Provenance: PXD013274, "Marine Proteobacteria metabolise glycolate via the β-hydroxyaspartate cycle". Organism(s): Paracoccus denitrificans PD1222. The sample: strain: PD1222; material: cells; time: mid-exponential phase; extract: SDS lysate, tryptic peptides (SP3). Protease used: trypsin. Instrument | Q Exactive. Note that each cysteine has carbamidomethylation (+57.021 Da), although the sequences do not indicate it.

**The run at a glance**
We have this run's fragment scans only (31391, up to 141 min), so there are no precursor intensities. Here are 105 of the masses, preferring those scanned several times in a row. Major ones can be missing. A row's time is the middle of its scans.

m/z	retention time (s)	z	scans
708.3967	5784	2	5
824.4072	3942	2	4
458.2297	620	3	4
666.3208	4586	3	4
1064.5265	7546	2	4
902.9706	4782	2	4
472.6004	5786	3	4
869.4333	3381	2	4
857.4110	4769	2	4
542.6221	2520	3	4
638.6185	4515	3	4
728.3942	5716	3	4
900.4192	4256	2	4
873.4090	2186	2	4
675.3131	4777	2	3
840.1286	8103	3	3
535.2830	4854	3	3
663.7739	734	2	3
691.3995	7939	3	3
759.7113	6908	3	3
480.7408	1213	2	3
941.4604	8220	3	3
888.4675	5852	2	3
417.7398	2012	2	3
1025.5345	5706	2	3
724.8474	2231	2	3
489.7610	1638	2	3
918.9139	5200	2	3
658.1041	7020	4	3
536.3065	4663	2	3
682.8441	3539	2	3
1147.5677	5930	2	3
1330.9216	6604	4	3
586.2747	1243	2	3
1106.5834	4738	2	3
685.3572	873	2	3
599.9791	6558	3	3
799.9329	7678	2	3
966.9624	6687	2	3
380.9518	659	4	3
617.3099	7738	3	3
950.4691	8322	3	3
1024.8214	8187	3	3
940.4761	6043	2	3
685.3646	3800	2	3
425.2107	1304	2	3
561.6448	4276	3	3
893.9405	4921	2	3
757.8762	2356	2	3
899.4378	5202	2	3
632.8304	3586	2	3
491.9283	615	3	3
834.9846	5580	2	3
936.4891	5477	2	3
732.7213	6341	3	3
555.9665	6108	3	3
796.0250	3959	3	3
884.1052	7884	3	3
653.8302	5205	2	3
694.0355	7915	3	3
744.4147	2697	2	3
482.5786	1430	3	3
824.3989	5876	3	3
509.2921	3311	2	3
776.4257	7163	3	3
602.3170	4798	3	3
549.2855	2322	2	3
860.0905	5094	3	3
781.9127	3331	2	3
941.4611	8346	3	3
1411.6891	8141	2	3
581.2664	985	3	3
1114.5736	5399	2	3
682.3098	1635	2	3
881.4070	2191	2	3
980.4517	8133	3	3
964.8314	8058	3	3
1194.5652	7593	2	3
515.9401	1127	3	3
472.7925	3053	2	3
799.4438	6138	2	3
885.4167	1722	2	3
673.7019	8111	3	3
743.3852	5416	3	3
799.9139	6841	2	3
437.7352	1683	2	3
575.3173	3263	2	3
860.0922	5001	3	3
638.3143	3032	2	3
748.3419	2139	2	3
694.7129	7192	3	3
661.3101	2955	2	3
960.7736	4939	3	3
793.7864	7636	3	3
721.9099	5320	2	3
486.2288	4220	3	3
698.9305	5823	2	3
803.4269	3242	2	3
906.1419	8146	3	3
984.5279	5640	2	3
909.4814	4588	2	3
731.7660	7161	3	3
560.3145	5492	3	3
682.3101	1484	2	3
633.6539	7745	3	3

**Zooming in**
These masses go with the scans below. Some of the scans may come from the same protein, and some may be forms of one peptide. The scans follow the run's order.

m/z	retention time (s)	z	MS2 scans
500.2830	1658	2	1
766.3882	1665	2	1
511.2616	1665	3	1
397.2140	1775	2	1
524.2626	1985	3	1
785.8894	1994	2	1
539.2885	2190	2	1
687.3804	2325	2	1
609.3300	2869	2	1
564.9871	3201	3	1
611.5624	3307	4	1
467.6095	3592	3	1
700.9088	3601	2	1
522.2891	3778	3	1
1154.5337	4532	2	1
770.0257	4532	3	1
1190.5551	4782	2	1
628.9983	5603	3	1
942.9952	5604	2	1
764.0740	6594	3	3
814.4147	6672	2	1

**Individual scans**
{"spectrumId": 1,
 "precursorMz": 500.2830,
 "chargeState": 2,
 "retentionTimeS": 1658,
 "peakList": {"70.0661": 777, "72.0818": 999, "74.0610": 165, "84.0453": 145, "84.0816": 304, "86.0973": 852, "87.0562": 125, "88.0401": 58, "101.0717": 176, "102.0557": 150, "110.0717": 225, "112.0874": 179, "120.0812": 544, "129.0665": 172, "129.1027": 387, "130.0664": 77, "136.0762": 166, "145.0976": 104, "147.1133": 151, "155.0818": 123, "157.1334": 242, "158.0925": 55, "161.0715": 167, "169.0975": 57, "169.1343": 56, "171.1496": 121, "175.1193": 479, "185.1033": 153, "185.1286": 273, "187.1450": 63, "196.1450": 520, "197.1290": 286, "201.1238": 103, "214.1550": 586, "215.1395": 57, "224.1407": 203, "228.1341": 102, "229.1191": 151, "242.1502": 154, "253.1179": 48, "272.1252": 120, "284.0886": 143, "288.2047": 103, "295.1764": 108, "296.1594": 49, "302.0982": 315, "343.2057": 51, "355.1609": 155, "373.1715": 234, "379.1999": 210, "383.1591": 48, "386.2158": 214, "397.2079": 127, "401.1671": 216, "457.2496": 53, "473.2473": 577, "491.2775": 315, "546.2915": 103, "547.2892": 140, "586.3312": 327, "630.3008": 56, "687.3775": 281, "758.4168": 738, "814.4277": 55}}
Fragment ions:
70.07,imm. P
74.06,imm. T
84.05,imm. Q-NH3
86.10,imm. L/I
101.07,a(1)
112.09,imm. R-NH3
155.08,int. GP
157.13,int. IA-CO
158.09,y(1)-NH3
175.12,y(1)
185.13,int. IA
187.15,int. TL-CO
197.13,int. TL-H2O
201.12,int. LS
214.16,a(2)
215.14,int. TL
224.14,b(2)-H2O
242.15,b(2)
295.18,b(3)-H2O
296.16,b(3)-NH3
386.22,y(4)
397.21,b(4)-NH3
473.25,y(5)
491.28,parent-H2O^2+
586.33,y(6)
687.38,y(7)
758.42,y(8)
Hits:
  QIATLSGPGR (0.99)

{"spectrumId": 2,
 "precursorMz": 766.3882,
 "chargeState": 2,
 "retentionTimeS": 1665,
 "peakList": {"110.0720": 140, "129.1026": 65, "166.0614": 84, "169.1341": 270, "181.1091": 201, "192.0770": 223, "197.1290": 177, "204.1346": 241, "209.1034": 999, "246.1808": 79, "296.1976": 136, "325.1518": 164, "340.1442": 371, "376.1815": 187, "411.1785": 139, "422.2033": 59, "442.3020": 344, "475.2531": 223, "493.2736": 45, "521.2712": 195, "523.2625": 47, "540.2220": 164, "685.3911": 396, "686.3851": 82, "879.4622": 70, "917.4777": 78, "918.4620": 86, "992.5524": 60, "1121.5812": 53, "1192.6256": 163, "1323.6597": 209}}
Fragment ions:
110.07,imm. H
129.10,y(1)-H2O
181.11,a(2)
204.13,y(2)
209.10,b(2)
340.14,b(3)
376.18,y(4)
411.18,b(4)
475.25,y(5)
540.22,b(5)
685.39,y(7)
879.46,y(9)
992.55,y(10)
1121.58,y(11)
1192.63,y(12)
1323.66,y(13)
Hits:
  AHMAEIGHPIVGDGK (0.80)
  AHMAELGHPIVGDGK (0.20)

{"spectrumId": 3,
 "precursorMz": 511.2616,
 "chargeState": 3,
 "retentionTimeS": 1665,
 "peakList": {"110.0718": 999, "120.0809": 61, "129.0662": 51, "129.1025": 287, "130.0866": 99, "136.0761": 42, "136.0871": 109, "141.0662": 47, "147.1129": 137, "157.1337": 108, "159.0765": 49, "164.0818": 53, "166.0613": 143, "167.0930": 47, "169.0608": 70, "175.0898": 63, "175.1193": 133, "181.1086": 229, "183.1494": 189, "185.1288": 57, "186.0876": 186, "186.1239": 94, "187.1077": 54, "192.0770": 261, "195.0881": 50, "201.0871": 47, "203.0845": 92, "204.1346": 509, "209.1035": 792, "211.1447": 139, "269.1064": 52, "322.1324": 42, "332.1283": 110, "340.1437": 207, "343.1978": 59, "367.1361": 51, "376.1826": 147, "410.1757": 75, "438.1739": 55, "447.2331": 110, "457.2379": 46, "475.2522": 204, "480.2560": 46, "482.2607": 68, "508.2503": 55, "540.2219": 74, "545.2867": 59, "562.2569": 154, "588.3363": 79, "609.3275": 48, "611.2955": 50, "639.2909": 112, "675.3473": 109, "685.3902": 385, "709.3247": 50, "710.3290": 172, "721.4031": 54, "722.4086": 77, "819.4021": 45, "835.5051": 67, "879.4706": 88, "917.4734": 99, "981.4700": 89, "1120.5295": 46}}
Fragment ions:
110.07,imm. H
129.10,y(1)-H2O
130.09,y(1)-NH3
147.11,y(1)
167.09,int. GH-CO
175.09,int. MA-CO
181.11,a(2)
183.15,int. PI-CO
186.12,y(2)-H2O
187.11,y(2)-NH3
195.09,int. GH
201.09,int. AE
203.08,int. MA
204.13,y(2)
209.10,b(2)
211.14,int. PI
269.11,int. HM
322.13,b(3)-H2O
332.13,int. MAE
340.14,b(3)
343.20,y(7)^2+
376.18,y(4)
457.24,y(5)-H2O
475.25,y(5)
482.26,int. PIVGD
540.22,b(5)
588.34,y(6)
685.39,y(7)
710.33,b(7)
879.47,y(9)
Hits:
  AHMAEIGHPIVGDGK (0.80)
  AHMAELGHPIVGDGK (0.20)

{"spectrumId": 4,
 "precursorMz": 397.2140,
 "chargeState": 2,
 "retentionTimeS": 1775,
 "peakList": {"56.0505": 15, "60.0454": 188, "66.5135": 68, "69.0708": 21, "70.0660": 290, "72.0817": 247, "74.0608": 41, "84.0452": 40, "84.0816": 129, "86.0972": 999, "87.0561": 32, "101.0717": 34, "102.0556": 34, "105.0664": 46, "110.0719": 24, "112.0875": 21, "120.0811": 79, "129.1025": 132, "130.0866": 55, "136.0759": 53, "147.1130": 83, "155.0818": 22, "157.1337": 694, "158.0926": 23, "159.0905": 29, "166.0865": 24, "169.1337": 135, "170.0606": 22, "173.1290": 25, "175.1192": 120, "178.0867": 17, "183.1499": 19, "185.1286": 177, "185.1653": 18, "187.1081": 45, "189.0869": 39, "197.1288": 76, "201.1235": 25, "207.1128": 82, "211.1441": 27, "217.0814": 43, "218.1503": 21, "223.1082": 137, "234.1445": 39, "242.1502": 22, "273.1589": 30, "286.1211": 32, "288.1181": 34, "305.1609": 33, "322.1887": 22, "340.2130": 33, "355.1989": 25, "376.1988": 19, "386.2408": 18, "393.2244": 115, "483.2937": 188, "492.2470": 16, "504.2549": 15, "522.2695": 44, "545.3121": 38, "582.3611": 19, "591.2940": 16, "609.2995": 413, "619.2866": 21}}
Fragment ions:
60.05,imm. S
84.05,imm. E-H2O
86.10,imm. L/I
102.06,imm. E
112.09,imm. R-NH3
120.08,imm. F
157.13,a(2)
158.09,y(1)-NH3
173.13,int. LS-CO
175.12,y(1)
185.13,b(2)
189.09,int. SE-CO
201.12,int. LS
217.08,int. SE
288.12,int. SEA
305.16,y(2)-NH3
322.19,y(2)
376.20,y(3)-NH3
393.22,y(3)
504.25,y(4)-H2O
522.27,y(4)
591.29,y(5)-H2O
609.30,y(5)
Hits:
  ALSEAFR (0.99)

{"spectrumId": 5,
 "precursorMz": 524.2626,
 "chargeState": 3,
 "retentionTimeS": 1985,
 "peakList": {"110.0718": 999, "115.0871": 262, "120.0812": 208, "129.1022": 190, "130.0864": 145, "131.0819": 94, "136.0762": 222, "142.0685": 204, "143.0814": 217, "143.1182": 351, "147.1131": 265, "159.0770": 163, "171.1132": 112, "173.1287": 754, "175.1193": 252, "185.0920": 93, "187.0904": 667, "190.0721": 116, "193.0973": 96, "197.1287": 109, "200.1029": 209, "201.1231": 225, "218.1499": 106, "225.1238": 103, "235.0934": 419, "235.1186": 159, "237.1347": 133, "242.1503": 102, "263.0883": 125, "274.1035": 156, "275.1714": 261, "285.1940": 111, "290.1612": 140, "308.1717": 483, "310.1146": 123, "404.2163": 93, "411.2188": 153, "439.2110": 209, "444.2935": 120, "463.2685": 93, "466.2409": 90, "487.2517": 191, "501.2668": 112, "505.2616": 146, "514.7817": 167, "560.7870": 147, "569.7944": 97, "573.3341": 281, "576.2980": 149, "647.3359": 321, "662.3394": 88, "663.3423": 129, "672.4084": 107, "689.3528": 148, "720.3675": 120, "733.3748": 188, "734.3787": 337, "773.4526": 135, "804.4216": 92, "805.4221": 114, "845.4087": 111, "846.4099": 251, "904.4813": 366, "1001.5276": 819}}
Fragment ions:
110.07,imm. H
129.10,y(1)-H2O
130.09,y(1)-NH3
147.11,y(1)
201.12,y(2)-NH3
218.15,y(2)
235.09,a(2)
242.15,int. AVA
263.09,b(2)
275.17,y(3)
308.17,int. AVH
404.22,y(4)
439.21,int. MAVH
487.25,y(5)-H2O
501.27,y(11)^2+
505.26,y(5)
560.79,y(12)-H2O^2+
569.79,y(12)^2+
576.30,y(6)
647.34,y(7)
720.37,y(15)^2+
904.48,y(10)
1001.53,y(11)
Hits:
  MMAVHPSAVAATEGAK (0.99)
Probably co-isolated: TGDTVEGVIR (2+, m/z 523.78): b(2) 159.08, y(1) 175.12, b(3) 274.10, y(4) 444.29, y(5) 573.33, y(6) 672.41, y(7) 773.45

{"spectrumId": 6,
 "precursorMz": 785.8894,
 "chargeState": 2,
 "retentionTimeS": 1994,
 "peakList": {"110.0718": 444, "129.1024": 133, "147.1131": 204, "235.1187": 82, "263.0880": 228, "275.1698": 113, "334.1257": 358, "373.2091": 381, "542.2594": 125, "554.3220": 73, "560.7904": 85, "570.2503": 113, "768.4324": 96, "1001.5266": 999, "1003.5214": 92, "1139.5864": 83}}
Same neutral mass as scan 5, in a different charge state and at about the same time. Recurring here: scan 5's b(2), y(1), y(3) and y(11).
Fragment ions:
110.07,imm. H
129.10,y(1)-H2O
147.11,y(1)
235.12,int. HP
263.09,b(2)
275.17,y(3)
334.13,b(3)
542.26,a(5)
560.79,y(12)-H2O^2+
570.25,b(5)
1001.53,y(11)
Hits:
  MMAVHPSAVAATEGAK (0.90)

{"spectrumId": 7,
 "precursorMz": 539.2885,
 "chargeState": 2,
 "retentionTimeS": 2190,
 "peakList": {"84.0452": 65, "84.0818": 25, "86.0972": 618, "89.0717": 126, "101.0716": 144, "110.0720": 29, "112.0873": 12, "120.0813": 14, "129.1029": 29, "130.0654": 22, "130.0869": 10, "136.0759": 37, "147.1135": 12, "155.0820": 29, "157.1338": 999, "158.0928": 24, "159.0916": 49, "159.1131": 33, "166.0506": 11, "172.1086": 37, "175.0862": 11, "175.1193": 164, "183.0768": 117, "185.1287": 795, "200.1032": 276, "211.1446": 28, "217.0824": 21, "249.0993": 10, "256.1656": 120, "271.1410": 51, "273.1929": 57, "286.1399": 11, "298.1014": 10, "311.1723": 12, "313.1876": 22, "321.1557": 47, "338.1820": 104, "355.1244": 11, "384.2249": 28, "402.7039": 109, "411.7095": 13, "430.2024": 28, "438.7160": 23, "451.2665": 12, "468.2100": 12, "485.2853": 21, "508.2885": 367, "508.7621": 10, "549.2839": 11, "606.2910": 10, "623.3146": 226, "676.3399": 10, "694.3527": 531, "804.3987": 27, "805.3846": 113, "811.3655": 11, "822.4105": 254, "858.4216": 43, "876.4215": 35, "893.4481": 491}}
Fragment ions:
84.05,imm. Q-NH3
86.10,imm. L/I
101.07,imm. Q
112.09,imm. R-NH3
136.08,imm. Y
157.13,a(2)
158.09,y(1)-NH3
172.11,int. AQ-CO
175.12,y(1)
185.13,b(2)
200.10,int. AQ
256.17,b(3)
271.14,int. AQA
286.14,int. DGL
313.19,int. LAQ
321.16,y(2)-NH3
338.18,y(2)
384.22,b(4)
402.70,y(7)-H2O^2+
411.71,y(7)^2+
438.72,y(8)-NH3^2+
451.27,y(3)
508.29,y(4)
606.29,y(5)-NH3
623.31,y(5)
676.34,y(6)-H2O
694.35,y(6)
804.40,y(7)-H2O
805.38,y(7)-NH3
822.41,y(7)
876.42,y(8)-NH3
893.45,y(8)
Hits:
  ALAQADGLYR (0.99)

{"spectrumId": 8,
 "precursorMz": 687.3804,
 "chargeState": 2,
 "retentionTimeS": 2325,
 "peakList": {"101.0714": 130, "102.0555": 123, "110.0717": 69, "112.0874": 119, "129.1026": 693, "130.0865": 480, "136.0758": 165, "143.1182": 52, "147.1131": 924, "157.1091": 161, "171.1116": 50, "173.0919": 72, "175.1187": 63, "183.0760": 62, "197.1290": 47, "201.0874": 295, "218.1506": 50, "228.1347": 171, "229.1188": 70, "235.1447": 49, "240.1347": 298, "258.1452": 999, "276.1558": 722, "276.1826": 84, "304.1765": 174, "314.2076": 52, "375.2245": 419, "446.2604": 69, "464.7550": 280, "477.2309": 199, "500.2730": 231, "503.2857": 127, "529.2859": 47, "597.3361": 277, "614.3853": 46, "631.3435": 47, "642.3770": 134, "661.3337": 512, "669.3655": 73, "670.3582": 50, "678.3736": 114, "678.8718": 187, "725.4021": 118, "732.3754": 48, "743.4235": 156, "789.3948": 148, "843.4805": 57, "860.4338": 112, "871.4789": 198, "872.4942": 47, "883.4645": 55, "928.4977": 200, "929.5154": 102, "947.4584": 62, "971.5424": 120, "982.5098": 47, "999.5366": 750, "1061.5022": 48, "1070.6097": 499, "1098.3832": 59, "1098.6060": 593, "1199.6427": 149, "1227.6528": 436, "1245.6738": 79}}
Fragment ions:
101.07,imm. Q
102.06,imm. E
112.09,imm. R-NH3
129.10,y(1)-H2O
130.09,y(1)-NH3
143.12,int. AV-CO
147.11,y(1)
171.11,int. AV
228.13,int. GAV
229.12,int. VE
258.15,y(2)-H2O
276.16,y(2)
276.18,a(2)
304.18,b(2)
375.22,y(3)
446.26,y(4)
464.76,b(8)^2+
500.27,b(9)^2+
503.29,y(5)
529.29,b(4)
631.34,y(6)
642.38,b(5)
678.37,parent-H2O^2+
678.87,parent-NH3^2+
725.40,b(6)-H2O
743.42,b(6)
843.48,a(7)
871.48,b(7)
928.50,b(8)
971.54,a(9)
982.51,b(9)-NH3
999.54,b(9)
1070.61,a(10)
1098.61,b(10)
1199.64,y(11)-H2O
1227.65,b(11)
Hits:
  RFPQLTQGAVEK (0.99)
Probably co-isolated: EALNSAQPELM[Oxidation]R (2+, m/z 687.84): y(1) 175.12, b(2) 201.09, y(5) 661.33, y(6) 789.39, y(7) 860.43, y(8) 947.46, y(9) 1061.50

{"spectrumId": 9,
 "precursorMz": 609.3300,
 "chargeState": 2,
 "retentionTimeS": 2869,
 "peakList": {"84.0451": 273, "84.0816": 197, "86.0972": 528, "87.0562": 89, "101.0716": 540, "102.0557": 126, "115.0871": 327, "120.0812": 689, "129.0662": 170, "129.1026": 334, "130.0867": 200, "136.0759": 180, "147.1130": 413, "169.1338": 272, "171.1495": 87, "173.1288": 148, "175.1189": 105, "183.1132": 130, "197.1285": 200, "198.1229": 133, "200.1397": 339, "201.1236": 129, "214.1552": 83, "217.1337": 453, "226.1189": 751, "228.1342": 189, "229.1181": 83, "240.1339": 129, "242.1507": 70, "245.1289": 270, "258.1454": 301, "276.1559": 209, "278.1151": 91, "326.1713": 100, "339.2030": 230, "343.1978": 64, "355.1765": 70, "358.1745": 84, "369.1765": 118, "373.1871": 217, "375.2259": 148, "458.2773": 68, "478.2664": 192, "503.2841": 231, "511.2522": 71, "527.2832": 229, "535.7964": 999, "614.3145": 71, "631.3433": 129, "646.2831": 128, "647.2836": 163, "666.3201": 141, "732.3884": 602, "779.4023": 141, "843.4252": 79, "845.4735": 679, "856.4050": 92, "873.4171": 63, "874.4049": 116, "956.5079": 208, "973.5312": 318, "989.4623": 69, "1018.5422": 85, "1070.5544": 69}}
Against scan 8, the neutral mass is about 156.10 Da lighter. Shared peaks include scan 8's y(1), y(2), y(3), y(5) and y(6). Moved by the same mass: that scan's b(4) to 373.19 (b(3) here).
Fragment ions:
84.05,imm. E-H2O
84.08,imm. K-NH3
86.10,imm. L/I
101.07,imm. Q
102.06,imm. E
120.08,imm. F
129.07,int. GA
129.10,y(1)-H2O
130.09,y(1)-NH3
147.11,y(1)
198.12,int. PQ-CO
201.12,int. VE-CO
214.16,int. QL-CO
217.13,a(2)
226.12,int. PQ
228.13,int. GAV
229.12,int. VE
242.15,int. QL
245.13,b(2)
258.15,y(2)-H2O
276.16,y(2)
339.20,int. PQL
343.20,int. QLT
355.18,b(3)-H2O
358.17,int. TQGA
373.19,b(3)
375.23,y(3)
478.27,y(9)-H2O^2+
503.28,y(5)
527.28,y(10)-NH3^2+
535.80,y(10)^2+
614.31,y(6)-NH3
631.34,y(6)
732.39,y(7)
845.47,y(8)
956.51,y(9)-NH3
973.53,y(9)
Hits:
  FPQLTQGAVEK (0.99)

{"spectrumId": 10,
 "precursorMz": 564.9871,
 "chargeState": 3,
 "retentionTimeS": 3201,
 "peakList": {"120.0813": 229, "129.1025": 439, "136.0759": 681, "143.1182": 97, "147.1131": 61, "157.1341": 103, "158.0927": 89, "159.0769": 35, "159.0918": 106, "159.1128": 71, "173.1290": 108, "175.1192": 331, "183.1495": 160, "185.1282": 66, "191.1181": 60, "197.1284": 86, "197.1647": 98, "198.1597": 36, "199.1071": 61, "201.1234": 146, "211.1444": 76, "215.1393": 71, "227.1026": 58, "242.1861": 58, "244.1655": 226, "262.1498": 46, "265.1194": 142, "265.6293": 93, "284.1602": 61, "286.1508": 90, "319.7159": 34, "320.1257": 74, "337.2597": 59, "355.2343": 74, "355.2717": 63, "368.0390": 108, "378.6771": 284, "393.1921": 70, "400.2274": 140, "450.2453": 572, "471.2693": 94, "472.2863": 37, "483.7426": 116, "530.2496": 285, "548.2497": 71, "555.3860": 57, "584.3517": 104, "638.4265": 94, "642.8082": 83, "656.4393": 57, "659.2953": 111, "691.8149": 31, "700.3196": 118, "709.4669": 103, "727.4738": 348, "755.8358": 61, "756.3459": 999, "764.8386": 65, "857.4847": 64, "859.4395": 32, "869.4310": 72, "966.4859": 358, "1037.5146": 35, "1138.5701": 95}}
Fragment ions:
158.09,y(1)-NH3
173.13,int. TV-CO
175.12,y(1)
183.15,int. PL-CO
197.13,int. IT-H2O
199.11,int. PE-CO
201.12,int. TV
211.14,int. PL
215.14,int. IT
227.10,int. PE
242.19,b(2)
262.15,y(2)
265.63,y(4)^2+
319.72,b(6)-H2O^2+
337.26,b(3)-H2O
355.23,b(7)-H2O^2+
355.27,b(3)
378.68,y(6)^2+
393.19,y(3)
483.74,y(8)^2+
530.25,y(4)
555.39,b(5)
638.43,b(6)-H2O
656.44,b(6)
659.30,y(5)
709.47,b(7)-H2O
727.47,b(7)
756.35,y(6)
869.43,y(7)
966.49,y(8)
1037.51,y(9)
1138.57,y(10)
Hits:
  KLITVTAPLPEHMSR (0.99)

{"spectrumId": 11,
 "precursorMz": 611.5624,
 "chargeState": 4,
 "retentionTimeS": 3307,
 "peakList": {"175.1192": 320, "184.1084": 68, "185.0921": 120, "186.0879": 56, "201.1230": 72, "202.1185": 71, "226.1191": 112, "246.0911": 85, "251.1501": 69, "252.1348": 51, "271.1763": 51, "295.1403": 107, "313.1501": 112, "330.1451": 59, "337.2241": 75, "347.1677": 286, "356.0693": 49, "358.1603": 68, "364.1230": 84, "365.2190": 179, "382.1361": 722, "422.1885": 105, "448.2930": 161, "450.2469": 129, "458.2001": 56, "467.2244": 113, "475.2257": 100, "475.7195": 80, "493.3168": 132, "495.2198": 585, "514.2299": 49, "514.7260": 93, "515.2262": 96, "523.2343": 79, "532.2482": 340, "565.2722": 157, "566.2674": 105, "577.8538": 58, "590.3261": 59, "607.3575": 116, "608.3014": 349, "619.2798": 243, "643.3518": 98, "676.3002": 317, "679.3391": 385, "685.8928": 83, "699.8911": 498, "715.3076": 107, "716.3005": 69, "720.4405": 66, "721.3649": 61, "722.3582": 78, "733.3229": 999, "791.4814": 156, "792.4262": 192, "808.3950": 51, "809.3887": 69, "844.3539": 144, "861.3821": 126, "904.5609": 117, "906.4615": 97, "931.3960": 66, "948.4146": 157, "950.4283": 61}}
Fragment ions:
175.12,y(1)
185.09,int. PS
186.09,int. QG
251.15,int. HI
252.13,int. PPG
295.14,int. PSQ-H2O
313.15,int. PSQ
330.15,y(3)-NH3
347.17,y(3)
358.16,y(8)-H2O^2+
364.12,b(3)-H2O
365.22,int. PPGL
382.14,b(3)
422.19,y(9)-H2O^2+
458.20,y(4)-NH3
467.22,a(4)
475.23,y(4)
495.22,b(4)
514.23,int. PSQGGS
514.73,y(11)-NH3^2+
515.23,y(5)-NH3
523.23,y(11)^2+
532.25,y(5)
608.30,b(5)
619.28,y(6)
643.35,b(12)^2+
676.30,y(7)
679.34,b(6)
699.89,b(13)^2+
715.31,y(8)-H2O
716.30,y(8)-NH3
733.32,y(8)
792.43,b(7)
844.35,y(9)-NH3
861.38,y(9)
906.46,b(8)
931.40,y(10)-NH3
948.41,y(10)
Hits:
  DEHIIALNKPPGLPSQGGSGQGDR (0.99)
Probably co-isolated: MNIDASSSTDSGVDFGAR (3+, m/z 610.60): b(2) 246.09, y(4) 450.25, y(5) 565.27, y(7) 721.36, y(8) 808.40

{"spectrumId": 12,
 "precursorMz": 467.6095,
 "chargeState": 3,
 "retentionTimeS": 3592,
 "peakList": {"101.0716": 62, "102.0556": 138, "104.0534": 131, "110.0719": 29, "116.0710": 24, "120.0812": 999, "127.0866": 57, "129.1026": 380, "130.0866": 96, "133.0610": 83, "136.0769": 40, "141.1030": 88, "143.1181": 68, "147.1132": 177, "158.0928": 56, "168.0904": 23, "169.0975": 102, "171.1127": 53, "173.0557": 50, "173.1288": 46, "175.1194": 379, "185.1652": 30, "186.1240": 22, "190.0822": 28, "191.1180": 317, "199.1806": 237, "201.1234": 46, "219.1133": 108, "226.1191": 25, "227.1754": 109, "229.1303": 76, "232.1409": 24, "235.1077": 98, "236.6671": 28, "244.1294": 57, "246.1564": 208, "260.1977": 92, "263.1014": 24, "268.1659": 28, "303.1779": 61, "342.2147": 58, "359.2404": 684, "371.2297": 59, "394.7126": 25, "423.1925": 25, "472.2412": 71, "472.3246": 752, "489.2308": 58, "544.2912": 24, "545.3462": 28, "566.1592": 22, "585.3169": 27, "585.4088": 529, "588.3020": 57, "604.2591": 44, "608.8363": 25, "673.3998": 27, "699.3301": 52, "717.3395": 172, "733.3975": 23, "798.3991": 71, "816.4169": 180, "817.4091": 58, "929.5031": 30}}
Fragment ions:
158.09,y(1)-NH3
175.12,y(1)
199.18,int. LL-CO
201.12,a(2)
227.18,int. LL
229.13,y(2)-NH3
236.67,y(4)^2+
244.13,int. DK
246.16,y(2)
342.21,y(3)-NH3
359.24,y(3)
472.24,b(4)
472.32,y(4)
585.41,y(5)
699.33,b(7)-H2O
717.34,b(7)
798.40,b(8)-H2O
816.42,b(8)
929.50,b(9)
Hits:
  LDKDTSGVLLLAR (0.99)

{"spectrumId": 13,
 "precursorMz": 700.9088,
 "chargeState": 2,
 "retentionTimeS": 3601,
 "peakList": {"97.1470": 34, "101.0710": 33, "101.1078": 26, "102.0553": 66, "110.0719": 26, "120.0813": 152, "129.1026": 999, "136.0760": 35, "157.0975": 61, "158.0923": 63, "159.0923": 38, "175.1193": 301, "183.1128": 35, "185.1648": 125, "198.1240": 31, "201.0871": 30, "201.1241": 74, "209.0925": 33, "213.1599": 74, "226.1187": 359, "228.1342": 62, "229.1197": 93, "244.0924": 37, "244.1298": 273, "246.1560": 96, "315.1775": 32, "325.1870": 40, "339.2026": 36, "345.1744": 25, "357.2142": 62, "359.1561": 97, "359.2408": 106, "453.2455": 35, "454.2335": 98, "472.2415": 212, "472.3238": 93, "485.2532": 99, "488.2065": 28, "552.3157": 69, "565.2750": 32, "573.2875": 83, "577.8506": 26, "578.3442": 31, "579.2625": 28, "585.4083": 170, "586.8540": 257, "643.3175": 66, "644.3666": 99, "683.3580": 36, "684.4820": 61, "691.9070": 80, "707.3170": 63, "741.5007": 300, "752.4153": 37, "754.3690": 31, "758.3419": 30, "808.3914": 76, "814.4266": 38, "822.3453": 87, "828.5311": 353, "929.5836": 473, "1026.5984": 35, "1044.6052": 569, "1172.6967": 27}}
Same neutral mass as scan 12, at another charge and at about the same time. Shared peaks include that scan's b(4), y(1), y(2), y(3), y(4) and y(5).
Fragment ions:
101.11,imm. K
129.10,int. GV-CO
157.10,int. GV
158.09,y(1)-NH3
175.12,y(1)
185.16,int. VL-CO
201.12,a(2)
213.16,int. VL
229.12,b(2)
244.13,int. DK
246.16,y(2)
339.20,b(3)-H2O
345.17,int. KDT
357.21,b(3)
359.16,int. DKD
359.24,y(3)
454.23,b(4)-H2O
472.24,b(4)
472.32,y(4)
573.29,b(5)
577.85,y(11)-H2O^2+
585.41,y(5)
586.85,y(11)^2+
644.37,y(12)^2+
684.48,y(6)
691.91,parent-H2O^2+
741.50,y(7)
828.53,y(8)
929.58,y(9)
1026.60,y(10)-H2O
1044.61,y(10)
1172.70,y(11)
Hits:
  LDKDTSGVLLLAR (0.99)

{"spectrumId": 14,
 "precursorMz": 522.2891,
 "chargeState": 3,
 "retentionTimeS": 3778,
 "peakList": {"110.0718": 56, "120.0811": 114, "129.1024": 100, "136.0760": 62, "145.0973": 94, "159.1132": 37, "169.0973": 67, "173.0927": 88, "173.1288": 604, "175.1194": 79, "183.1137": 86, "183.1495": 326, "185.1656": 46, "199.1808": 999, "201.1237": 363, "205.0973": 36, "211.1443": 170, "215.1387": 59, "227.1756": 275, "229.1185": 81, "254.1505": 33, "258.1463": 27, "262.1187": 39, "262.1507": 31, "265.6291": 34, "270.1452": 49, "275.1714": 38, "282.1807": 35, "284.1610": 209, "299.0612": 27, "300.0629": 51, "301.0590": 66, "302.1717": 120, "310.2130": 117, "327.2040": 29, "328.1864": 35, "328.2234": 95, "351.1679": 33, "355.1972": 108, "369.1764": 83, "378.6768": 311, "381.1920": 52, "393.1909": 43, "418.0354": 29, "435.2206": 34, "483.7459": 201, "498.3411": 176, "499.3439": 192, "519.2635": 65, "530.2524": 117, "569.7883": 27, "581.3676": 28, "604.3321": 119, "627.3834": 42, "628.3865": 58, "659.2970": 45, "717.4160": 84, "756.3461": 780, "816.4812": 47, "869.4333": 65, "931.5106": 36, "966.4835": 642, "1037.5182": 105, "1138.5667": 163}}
Compared with scan 10, this peptide measures about 128.09 Da lighter. Recurring here: scan 10's y(5), y(6), y(6)^2+, y(7), y(8), y(8)^2+, y(9) and y(10). Moved by the same mass: scan 10's b(3) to 227.18 (b(2) here).
Fragment ions:
110.07,imm. H
145.10,int. TA-CO
169.10,int. AP
173.09,int. TA
173.13,int. TV-CO
175.12,y(1)
183.11,int. TV-H2O
183.15,int. PL-CO
199.18,a(2)
201.12,int. TV
211.14,int. PL
215.14,int. IT
227.18,b(2)
262.15,y(2)
265.63,y(4)^2+
270.15,int. TAP
282.18,int. APL
284.16,int. TVT-H2O
302.17,int. TVT
310.21,b(3)-H2O
328.22,b(3)
378.68,y(6)^2+
393.19,y(3)
435.22,y(7)^2+
483.75,y(8)^2+
519.26,y(9)^2+
530.25,y(4)
569.79,y(10)^2+
581.37,b(6)-H2O
659.30,y(5)
756.35,y(6)
869.43,y(7)
966.48,y(8)
1037.52,y(9)
1138.57,y(10)
Hits:
  LITVTAPLPEHMSR (0.99)
Probably co-isolated: LDVITLDAGK (2+, m/z 522.80): b(2) 229.12, y(3) 275.17, b(3) 328.19, y(6) 604.33, y(7) 717.42, y(8) 816.48, y(9) 931.51

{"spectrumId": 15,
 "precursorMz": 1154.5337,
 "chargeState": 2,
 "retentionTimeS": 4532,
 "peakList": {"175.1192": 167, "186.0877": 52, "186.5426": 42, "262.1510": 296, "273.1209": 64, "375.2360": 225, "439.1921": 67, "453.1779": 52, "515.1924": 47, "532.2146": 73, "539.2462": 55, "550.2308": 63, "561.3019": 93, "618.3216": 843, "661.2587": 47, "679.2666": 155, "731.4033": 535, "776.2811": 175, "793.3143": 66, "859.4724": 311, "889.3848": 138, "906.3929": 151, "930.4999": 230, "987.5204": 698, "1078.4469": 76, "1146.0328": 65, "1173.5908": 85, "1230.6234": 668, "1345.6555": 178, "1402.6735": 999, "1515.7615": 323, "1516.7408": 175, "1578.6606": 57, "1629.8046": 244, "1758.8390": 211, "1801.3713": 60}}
Fragment ions:
175.12,y(1)
186.09,int. GQ
262.15,y(2)
273.12,int. SGQ
375.24,y(3)
532.21,b(6)-H2O
550.23,b(6)
561.30,y(5)
618.32,y(6)
661.26,b(7)-H2O
679.27,b(7)
731.40,y(7)
776.28,b(8)-NH3
793.31,b(8)
859.47,y(8)
889.38,b(9)-NH3
906.39,b(9)
930.50,y(9)
987.52,y(10)
1078.45,b(11)
1146.03,parent-NH3^2+
1173.59,y(11)
1230.62,y(12)
1345.66,y(13)
1402.67,y(14)
1515.76,y(15)
1629.80,y(16)
1758.84,y(17)
Hits:
  YGGSGQENLGDGWGAQLGGEISR (0.99)

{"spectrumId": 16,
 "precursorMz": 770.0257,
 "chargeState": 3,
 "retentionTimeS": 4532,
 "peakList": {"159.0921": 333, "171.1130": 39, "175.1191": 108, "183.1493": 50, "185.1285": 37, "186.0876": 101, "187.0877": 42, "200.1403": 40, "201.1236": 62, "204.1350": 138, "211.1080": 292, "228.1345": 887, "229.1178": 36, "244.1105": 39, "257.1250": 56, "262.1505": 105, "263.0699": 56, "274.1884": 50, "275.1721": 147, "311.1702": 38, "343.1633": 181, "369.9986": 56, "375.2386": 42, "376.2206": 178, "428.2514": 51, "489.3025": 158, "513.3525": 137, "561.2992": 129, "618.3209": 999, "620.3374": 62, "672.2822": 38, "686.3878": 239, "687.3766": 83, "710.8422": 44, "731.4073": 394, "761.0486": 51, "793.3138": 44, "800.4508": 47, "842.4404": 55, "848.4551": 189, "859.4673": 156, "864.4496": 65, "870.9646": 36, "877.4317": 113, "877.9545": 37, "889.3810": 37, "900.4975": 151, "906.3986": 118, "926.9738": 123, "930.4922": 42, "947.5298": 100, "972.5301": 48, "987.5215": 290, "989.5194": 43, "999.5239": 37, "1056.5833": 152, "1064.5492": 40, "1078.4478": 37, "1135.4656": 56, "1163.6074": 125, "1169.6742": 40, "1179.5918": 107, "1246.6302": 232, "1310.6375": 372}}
The same neutral mass as scan 15, at another charge and at about the same time. Shared peaks include that scan's y(2), y(3), y(5), y(6), y(7), y(8), y(9) and y(10).
Fragment ions:
159.09,imm. W
175.12,y(1)
257.13,int. GAQ
262.15,y(2)
375.24,y(3)
561.30,y(5)
618.32,y(6)
731.41,y(7)
793.31,b(8)
842.44,y(8)-NH3
859.47,y(8)
889.38,b(9)-NH3
906.40,b(9)
930.49,y(9)
987.52,y(10)
1078.45,b(11)
1135.47,b(12)
Hits:
  YGGSGQENLGDGWGAQLGGEISR (0.99)
Probably co-isolated: GGIDIVSGGTDNHLCLADLRPK (3+, m/z 770.06): b(3) 228.13, b(4) 343.16, y(4) 513.35, y(8) 972.53

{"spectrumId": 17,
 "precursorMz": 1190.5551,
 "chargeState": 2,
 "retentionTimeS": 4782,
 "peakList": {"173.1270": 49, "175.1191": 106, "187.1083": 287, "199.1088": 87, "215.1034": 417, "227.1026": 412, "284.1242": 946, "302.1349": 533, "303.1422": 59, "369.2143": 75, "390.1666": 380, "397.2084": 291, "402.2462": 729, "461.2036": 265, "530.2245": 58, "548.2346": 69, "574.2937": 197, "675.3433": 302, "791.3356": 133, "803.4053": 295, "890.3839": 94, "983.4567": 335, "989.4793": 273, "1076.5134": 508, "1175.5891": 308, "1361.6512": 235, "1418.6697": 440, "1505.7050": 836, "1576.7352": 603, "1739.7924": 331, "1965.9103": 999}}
Fragment ions:
175.12,y(1)
187.11,a(2)
199.11,int. PE-CO
215.10,b(2)
227.10,int. PE
284.12,b(3)-H2O
302.13,b(3)
390.17,int. PEY
397.21,b(4)-H2O
402.25,y(4)
461.20,int. PEYA
548.23,int. PEYAS
574.29,y(6)
675.34,y(7)
803.41,y(8)
983.46,y(19)^2+
989.48,y(9)
1076.51,y(10)
1175.59,y(11)
1361.65,y(13)
1418.67,y(14)
1505.71,y(15)
1576.74,y(16)
1739.79,y(17)
1965.91,y(19)
Hits:
  DVSLPEYASGGEVSWQTGDGAVR (0.99)

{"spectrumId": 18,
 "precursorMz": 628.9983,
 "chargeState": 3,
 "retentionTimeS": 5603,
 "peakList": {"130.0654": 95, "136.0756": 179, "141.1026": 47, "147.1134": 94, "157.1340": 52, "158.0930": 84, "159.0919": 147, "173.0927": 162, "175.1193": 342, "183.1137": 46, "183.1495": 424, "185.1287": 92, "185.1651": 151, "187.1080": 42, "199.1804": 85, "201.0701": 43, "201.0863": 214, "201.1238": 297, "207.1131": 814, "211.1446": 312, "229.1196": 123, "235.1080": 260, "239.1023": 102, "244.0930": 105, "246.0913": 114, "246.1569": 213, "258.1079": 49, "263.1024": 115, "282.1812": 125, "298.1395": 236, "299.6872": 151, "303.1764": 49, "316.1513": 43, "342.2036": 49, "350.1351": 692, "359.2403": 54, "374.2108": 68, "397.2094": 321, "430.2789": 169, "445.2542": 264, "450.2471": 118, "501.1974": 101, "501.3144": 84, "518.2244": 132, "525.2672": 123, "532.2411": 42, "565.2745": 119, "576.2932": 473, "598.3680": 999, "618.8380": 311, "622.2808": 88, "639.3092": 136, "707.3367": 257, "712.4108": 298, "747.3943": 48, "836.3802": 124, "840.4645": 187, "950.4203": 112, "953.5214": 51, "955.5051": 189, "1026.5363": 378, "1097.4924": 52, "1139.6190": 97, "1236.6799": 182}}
Fragment ions:
157.13,int. LA-CO
158.09,y(1)-NH3
175.12,y(1)
183.11,int. IS-H2O
183.15,int. PL-CO
185.13,int. LA
187.11,int. SV
201.12,int. IS
207.11,a(2)
211.14,int. PL
229.12,int. DI
235.11,b(2)
244.09,int. DQ
246.16,y(2)
263.10,int. FD
282.18,int. PLA
298.14,int. DIS-H2O
299.69,y(6)^2+
316.15,int. DIS
350.14,b(3)
359.24,y(3)
397.21,int. PLAD
430.28,y(4)
501.31,y(5)
525.27,int. PLADQ
532.24,b(5)-H2O
598.37,y(6)
618.84,y(12)^2+
639.31,int. PLADQN
712.41,y(7)
840.46,y(8)
955.51,y(9)
1026.54,y(10)
1139.62,y(11)
1236.68,y(12)
Hits:
  SFDISVPLADQNPAAIAR (0.99)

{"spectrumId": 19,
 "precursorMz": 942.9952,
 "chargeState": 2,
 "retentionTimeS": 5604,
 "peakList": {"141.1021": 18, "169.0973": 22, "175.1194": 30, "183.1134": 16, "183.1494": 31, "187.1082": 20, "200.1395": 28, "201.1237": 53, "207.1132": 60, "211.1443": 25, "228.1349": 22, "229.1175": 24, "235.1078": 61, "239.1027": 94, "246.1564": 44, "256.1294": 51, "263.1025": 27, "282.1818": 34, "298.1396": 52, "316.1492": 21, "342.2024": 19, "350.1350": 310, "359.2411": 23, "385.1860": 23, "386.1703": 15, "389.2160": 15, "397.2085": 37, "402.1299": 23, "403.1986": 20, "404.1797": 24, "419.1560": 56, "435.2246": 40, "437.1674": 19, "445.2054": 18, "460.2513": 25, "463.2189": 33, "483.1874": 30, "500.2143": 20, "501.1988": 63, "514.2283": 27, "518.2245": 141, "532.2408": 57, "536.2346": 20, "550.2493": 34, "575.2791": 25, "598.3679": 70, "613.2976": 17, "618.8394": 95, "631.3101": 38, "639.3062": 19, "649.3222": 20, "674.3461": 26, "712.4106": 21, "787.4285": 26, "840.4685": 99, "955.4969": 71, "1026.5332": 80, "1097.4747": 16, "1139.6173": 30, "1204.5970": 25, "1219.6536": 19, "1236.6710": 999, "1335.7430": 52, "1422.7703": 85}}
Same neutral mass as scan 18, at another charge and at about the same time. Recurring here: scan 18's y(6), y(7), y(8), y(9), y(10), y(11), y(12) and y(12)^2+.
Fragment ions:
141.10,int. PA-CO
169.10,int. PA
175.12,y(1)
183.11,int. IS-H2O
183.15,int. PL-CO
187.11,int. SV
201.12,int. IS
207.11,a(2)
211.14,int. PL
229.12,int. DI
235.11,b(2)
246.16,y(2)
263.10,int. FD
282.18,int. PLA
298.14,int. DIS-H2O
316.15,int. DIS
350.14,b(3)
359.24,y(3)
397.21,int. PLAD
435.22,a(4)
445.21,b(4)-H2O
463.22,b(4)
532.24,b(5)-H2O
550.25,b(5)
598.37,y(6)
618.84,y(12)^2+
631.31,b(6)-H2O
639.31,int. PLADQN
649.32,b(6)
712.41,y(7)
840.47,y(8)
955.50,y(9)
1026.53,y(10)
1139.62,y(11)
1219.65,y(12)-NH3
1236.67,y(12)
1335.74,y(13)
1422.77,y(14)
Hits:
  SFDISVPLADQNPAAIAR (0.99)

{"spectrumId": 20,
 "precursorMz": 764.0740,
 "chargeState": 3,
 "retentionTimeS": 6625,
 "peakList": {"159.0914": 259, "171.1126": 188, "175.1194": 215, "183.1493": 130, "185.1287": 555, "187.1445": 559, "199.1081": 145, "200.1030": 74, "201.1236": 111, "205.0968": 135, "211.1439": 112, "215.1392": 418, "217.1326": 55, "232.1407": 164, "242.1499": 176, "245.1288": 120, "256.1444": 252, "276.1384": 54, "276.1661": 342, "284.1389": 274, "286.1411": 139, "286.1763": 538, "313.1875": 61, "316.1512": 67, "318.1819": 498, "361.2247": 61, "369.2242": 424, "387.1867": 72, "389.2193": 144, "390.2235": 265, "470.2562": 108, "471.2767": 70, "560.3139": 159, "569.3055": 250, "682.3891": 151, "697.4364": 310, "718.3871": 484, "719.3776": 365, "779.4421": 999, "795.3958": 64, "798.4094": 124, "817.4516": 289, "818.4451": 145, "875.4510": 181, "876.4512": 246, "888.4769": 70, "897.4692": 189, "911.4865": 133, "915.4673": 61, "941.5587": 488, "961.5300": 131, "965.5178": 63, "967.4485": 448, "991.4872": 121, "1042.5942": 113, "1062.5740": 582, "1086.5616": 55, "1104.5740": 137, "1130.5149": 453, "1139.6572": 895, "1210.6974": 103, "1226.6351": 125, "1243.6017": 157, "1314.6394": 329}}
Fragment ions:
159.09,imm. W
175.12,y(1)
185.13,b(2)
316.15,int. ISD
369.22,y(3)
387.19,b(4)
390.22,y(7)^2+
569.31,y(5)
682.39,y(6)
779.44,y(7)
897.47,b(10)-H2O
965.52,y(8)
1062.57,y(9)
Hits:
  AISDLSGATVIAEPWPLAEPPR (0.90)
Probably co-isolated: LALGDIYELAQGGTAVGTGLNTR (3+, m/z 764.07): y(2) 276.17, y(5) 560.31, y(7) 718.39, y(8) 817.45, b(8) 875.45

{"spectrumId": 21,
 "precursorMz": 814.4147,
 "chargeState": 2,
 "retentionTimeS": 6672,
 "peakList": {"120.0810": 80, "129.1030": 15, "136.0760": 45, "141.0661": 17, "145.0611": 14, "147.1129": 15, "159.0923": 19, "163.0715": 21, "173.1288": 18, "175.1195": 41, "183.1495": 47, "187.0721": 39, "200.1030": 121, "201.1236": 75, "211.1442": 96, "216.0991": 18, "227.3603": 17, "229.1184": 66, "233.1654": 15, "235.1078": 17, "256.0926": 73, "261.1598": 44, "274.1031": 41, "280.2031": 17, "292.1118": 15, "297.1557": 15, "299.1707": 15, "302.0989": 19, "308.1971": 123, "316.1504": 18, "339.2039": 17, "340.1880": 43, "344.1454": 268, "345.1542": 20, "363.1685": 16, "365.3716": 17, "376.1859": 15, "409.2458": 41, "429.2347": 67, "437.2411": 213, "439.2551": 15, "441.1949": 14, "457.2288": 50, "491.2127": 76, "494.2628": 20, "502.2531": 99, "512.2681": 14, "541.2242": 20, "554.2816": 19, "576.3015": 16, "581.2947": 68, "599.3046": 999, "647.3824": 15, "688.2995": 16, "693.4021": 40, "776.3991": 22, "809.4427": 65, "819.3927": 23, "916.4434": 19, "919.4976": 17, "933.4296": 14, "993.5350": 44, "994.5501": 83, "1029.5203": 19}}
Fragment ions:
120.08,imm. F
145.06,y(2)-H2O
163.07,y(2)
183.15,int. PL-CO
187.07,int. EG
201.12,a(2)
211.14,int. PL
216.10,int. SQ
229.12,b(2)
233.17,int. IF-CO
235.11,int. FS
261.16,int. IF
274.10,y(3)-H2O
292.11,y(3)
308.20,int. PLP
316.15,a(3)
339.20,int. QPL
340.19,int. PLE
344.15,b(3)
345.15,int. FSQ-H2O
363.17,int. FSQ
376.19,int. DIF
429.23,a(4)
437.24,int. PPLE
457.23,b(4)
491.21,int. DDIF
494.26,int. PPLEG
502.25,y(5)
581.29,y(6)-H2O
599.30,y(6)
809.44,y(8)
819.39,b(7)
916.44,b(8)
919.50,y(9)-H2O
1029.52,b(9)
Hits:
  IDDIFSQPLPPLEGS (0.99)

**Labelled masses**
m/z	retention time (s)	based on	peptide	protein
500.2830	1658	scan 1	QIATLSGPGR	ABC-type transport auxiliary lipoprotein component domain-containing protein (A1B5I4)
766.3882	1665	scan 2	AHMAEIGHPIVGDGK (I or L uncertain)	Pseudouridine synthase (A1B058)
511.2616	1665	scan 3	AHMAEIGHPIVGDGK (I or L uncertain)	Pseudouridine synthase (A1B058)
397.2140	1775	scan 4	ALSEAFR	Pseudouridine synthase (A1B058)
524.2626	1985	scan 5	MMAVHPSAVAATEGAK	Pseudouridine synthase (A1B058)
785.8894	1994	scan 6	MMAVHPSAVAATEGAK	Pseudouridine synthase (A1B058)
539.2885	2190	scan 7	ALAQADGLYR	ABC-type transport auxiliary lipoprotein component domain-containing protein (A1B5I4)
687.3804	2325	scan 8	RFPQLTQGAVEK	Pseudouridine synthase (A1B058)
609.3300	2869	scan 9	FPQLTQGAVEK	Pseudouridine synthase (A1B058)
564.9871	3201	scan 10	KLITVTAPLPEHMSR	Pseudouridine synthase (A1B058)
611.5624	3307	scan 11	DEHIIALNKPPGLPSQGGSGQGDR	Pseudouridine synthase (A1B058)
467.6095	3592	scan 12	LDKDTSGVLLLAR	Pseudouridine synthase (A1B058)
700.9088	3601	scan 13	LDKDTSGVLLLAR	Pseudouridine synthase (A1B058)
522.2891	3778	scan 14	LITVTAPLPEHMSR	Pseudouridine synthase (A1B058)
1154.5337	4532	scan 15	YGGSGQENLGDGWGAQLGGEISR	Pseudouridine synthase (A1B058)
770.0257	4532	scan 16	YGGSGQENLGDGWGAQLGGEISR	Pseudouridine synthase (A1B058)
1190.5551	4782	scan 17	DVSLPEYASGGEVSWQTGDGAVR	ABC-type transport auxiliary lipoprotein component domain-containing protein (A1B5I4)
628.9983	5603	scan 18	SFDISVPLADQNPAAIAR	ABC-type transport auxiliary lipoprotein component domain-containing protein (A1B5I4)
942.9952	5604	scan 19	SFDISVPLADQNPAAIAR	ABC-type transport auxiliary lipoprotein component domain-containing protein (A1B5I4)
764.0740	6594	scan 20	AISDLSGATVIAEPWPLAEPPR	ABC-type transport auxiliary lipoprotein component domain-containing protein (A1B5I4)
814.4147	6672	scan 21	IDDIFSQPLPPLEGS	ABC-type transport auxiliary lipoprotein component domain-containing protein (A1B5I4)

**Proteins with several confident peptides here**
- Scans 1, 7, 17, 18, 19, 20 and 21: 6 peptides of ABC-type transport auxiliary lipoprotein component domain-containing protein (Pden_2691, A1B5I4). These scans cover residues 48-70, 92-113, 123-132, 152-169, 181-190 and 202-216 of its 216 residues.
- Scans 2, 3, 4, 5, 6, 8, 9, 10, 11, 12, 13, 14, 15 and 16: 10 peptides of Pseudouridine synthase (Pden_0790, A1B058). These scans cover residues 25-36, 97-120, 143-155, 162-168, 210-225, 258-295 and 313-327 of its 348 residues.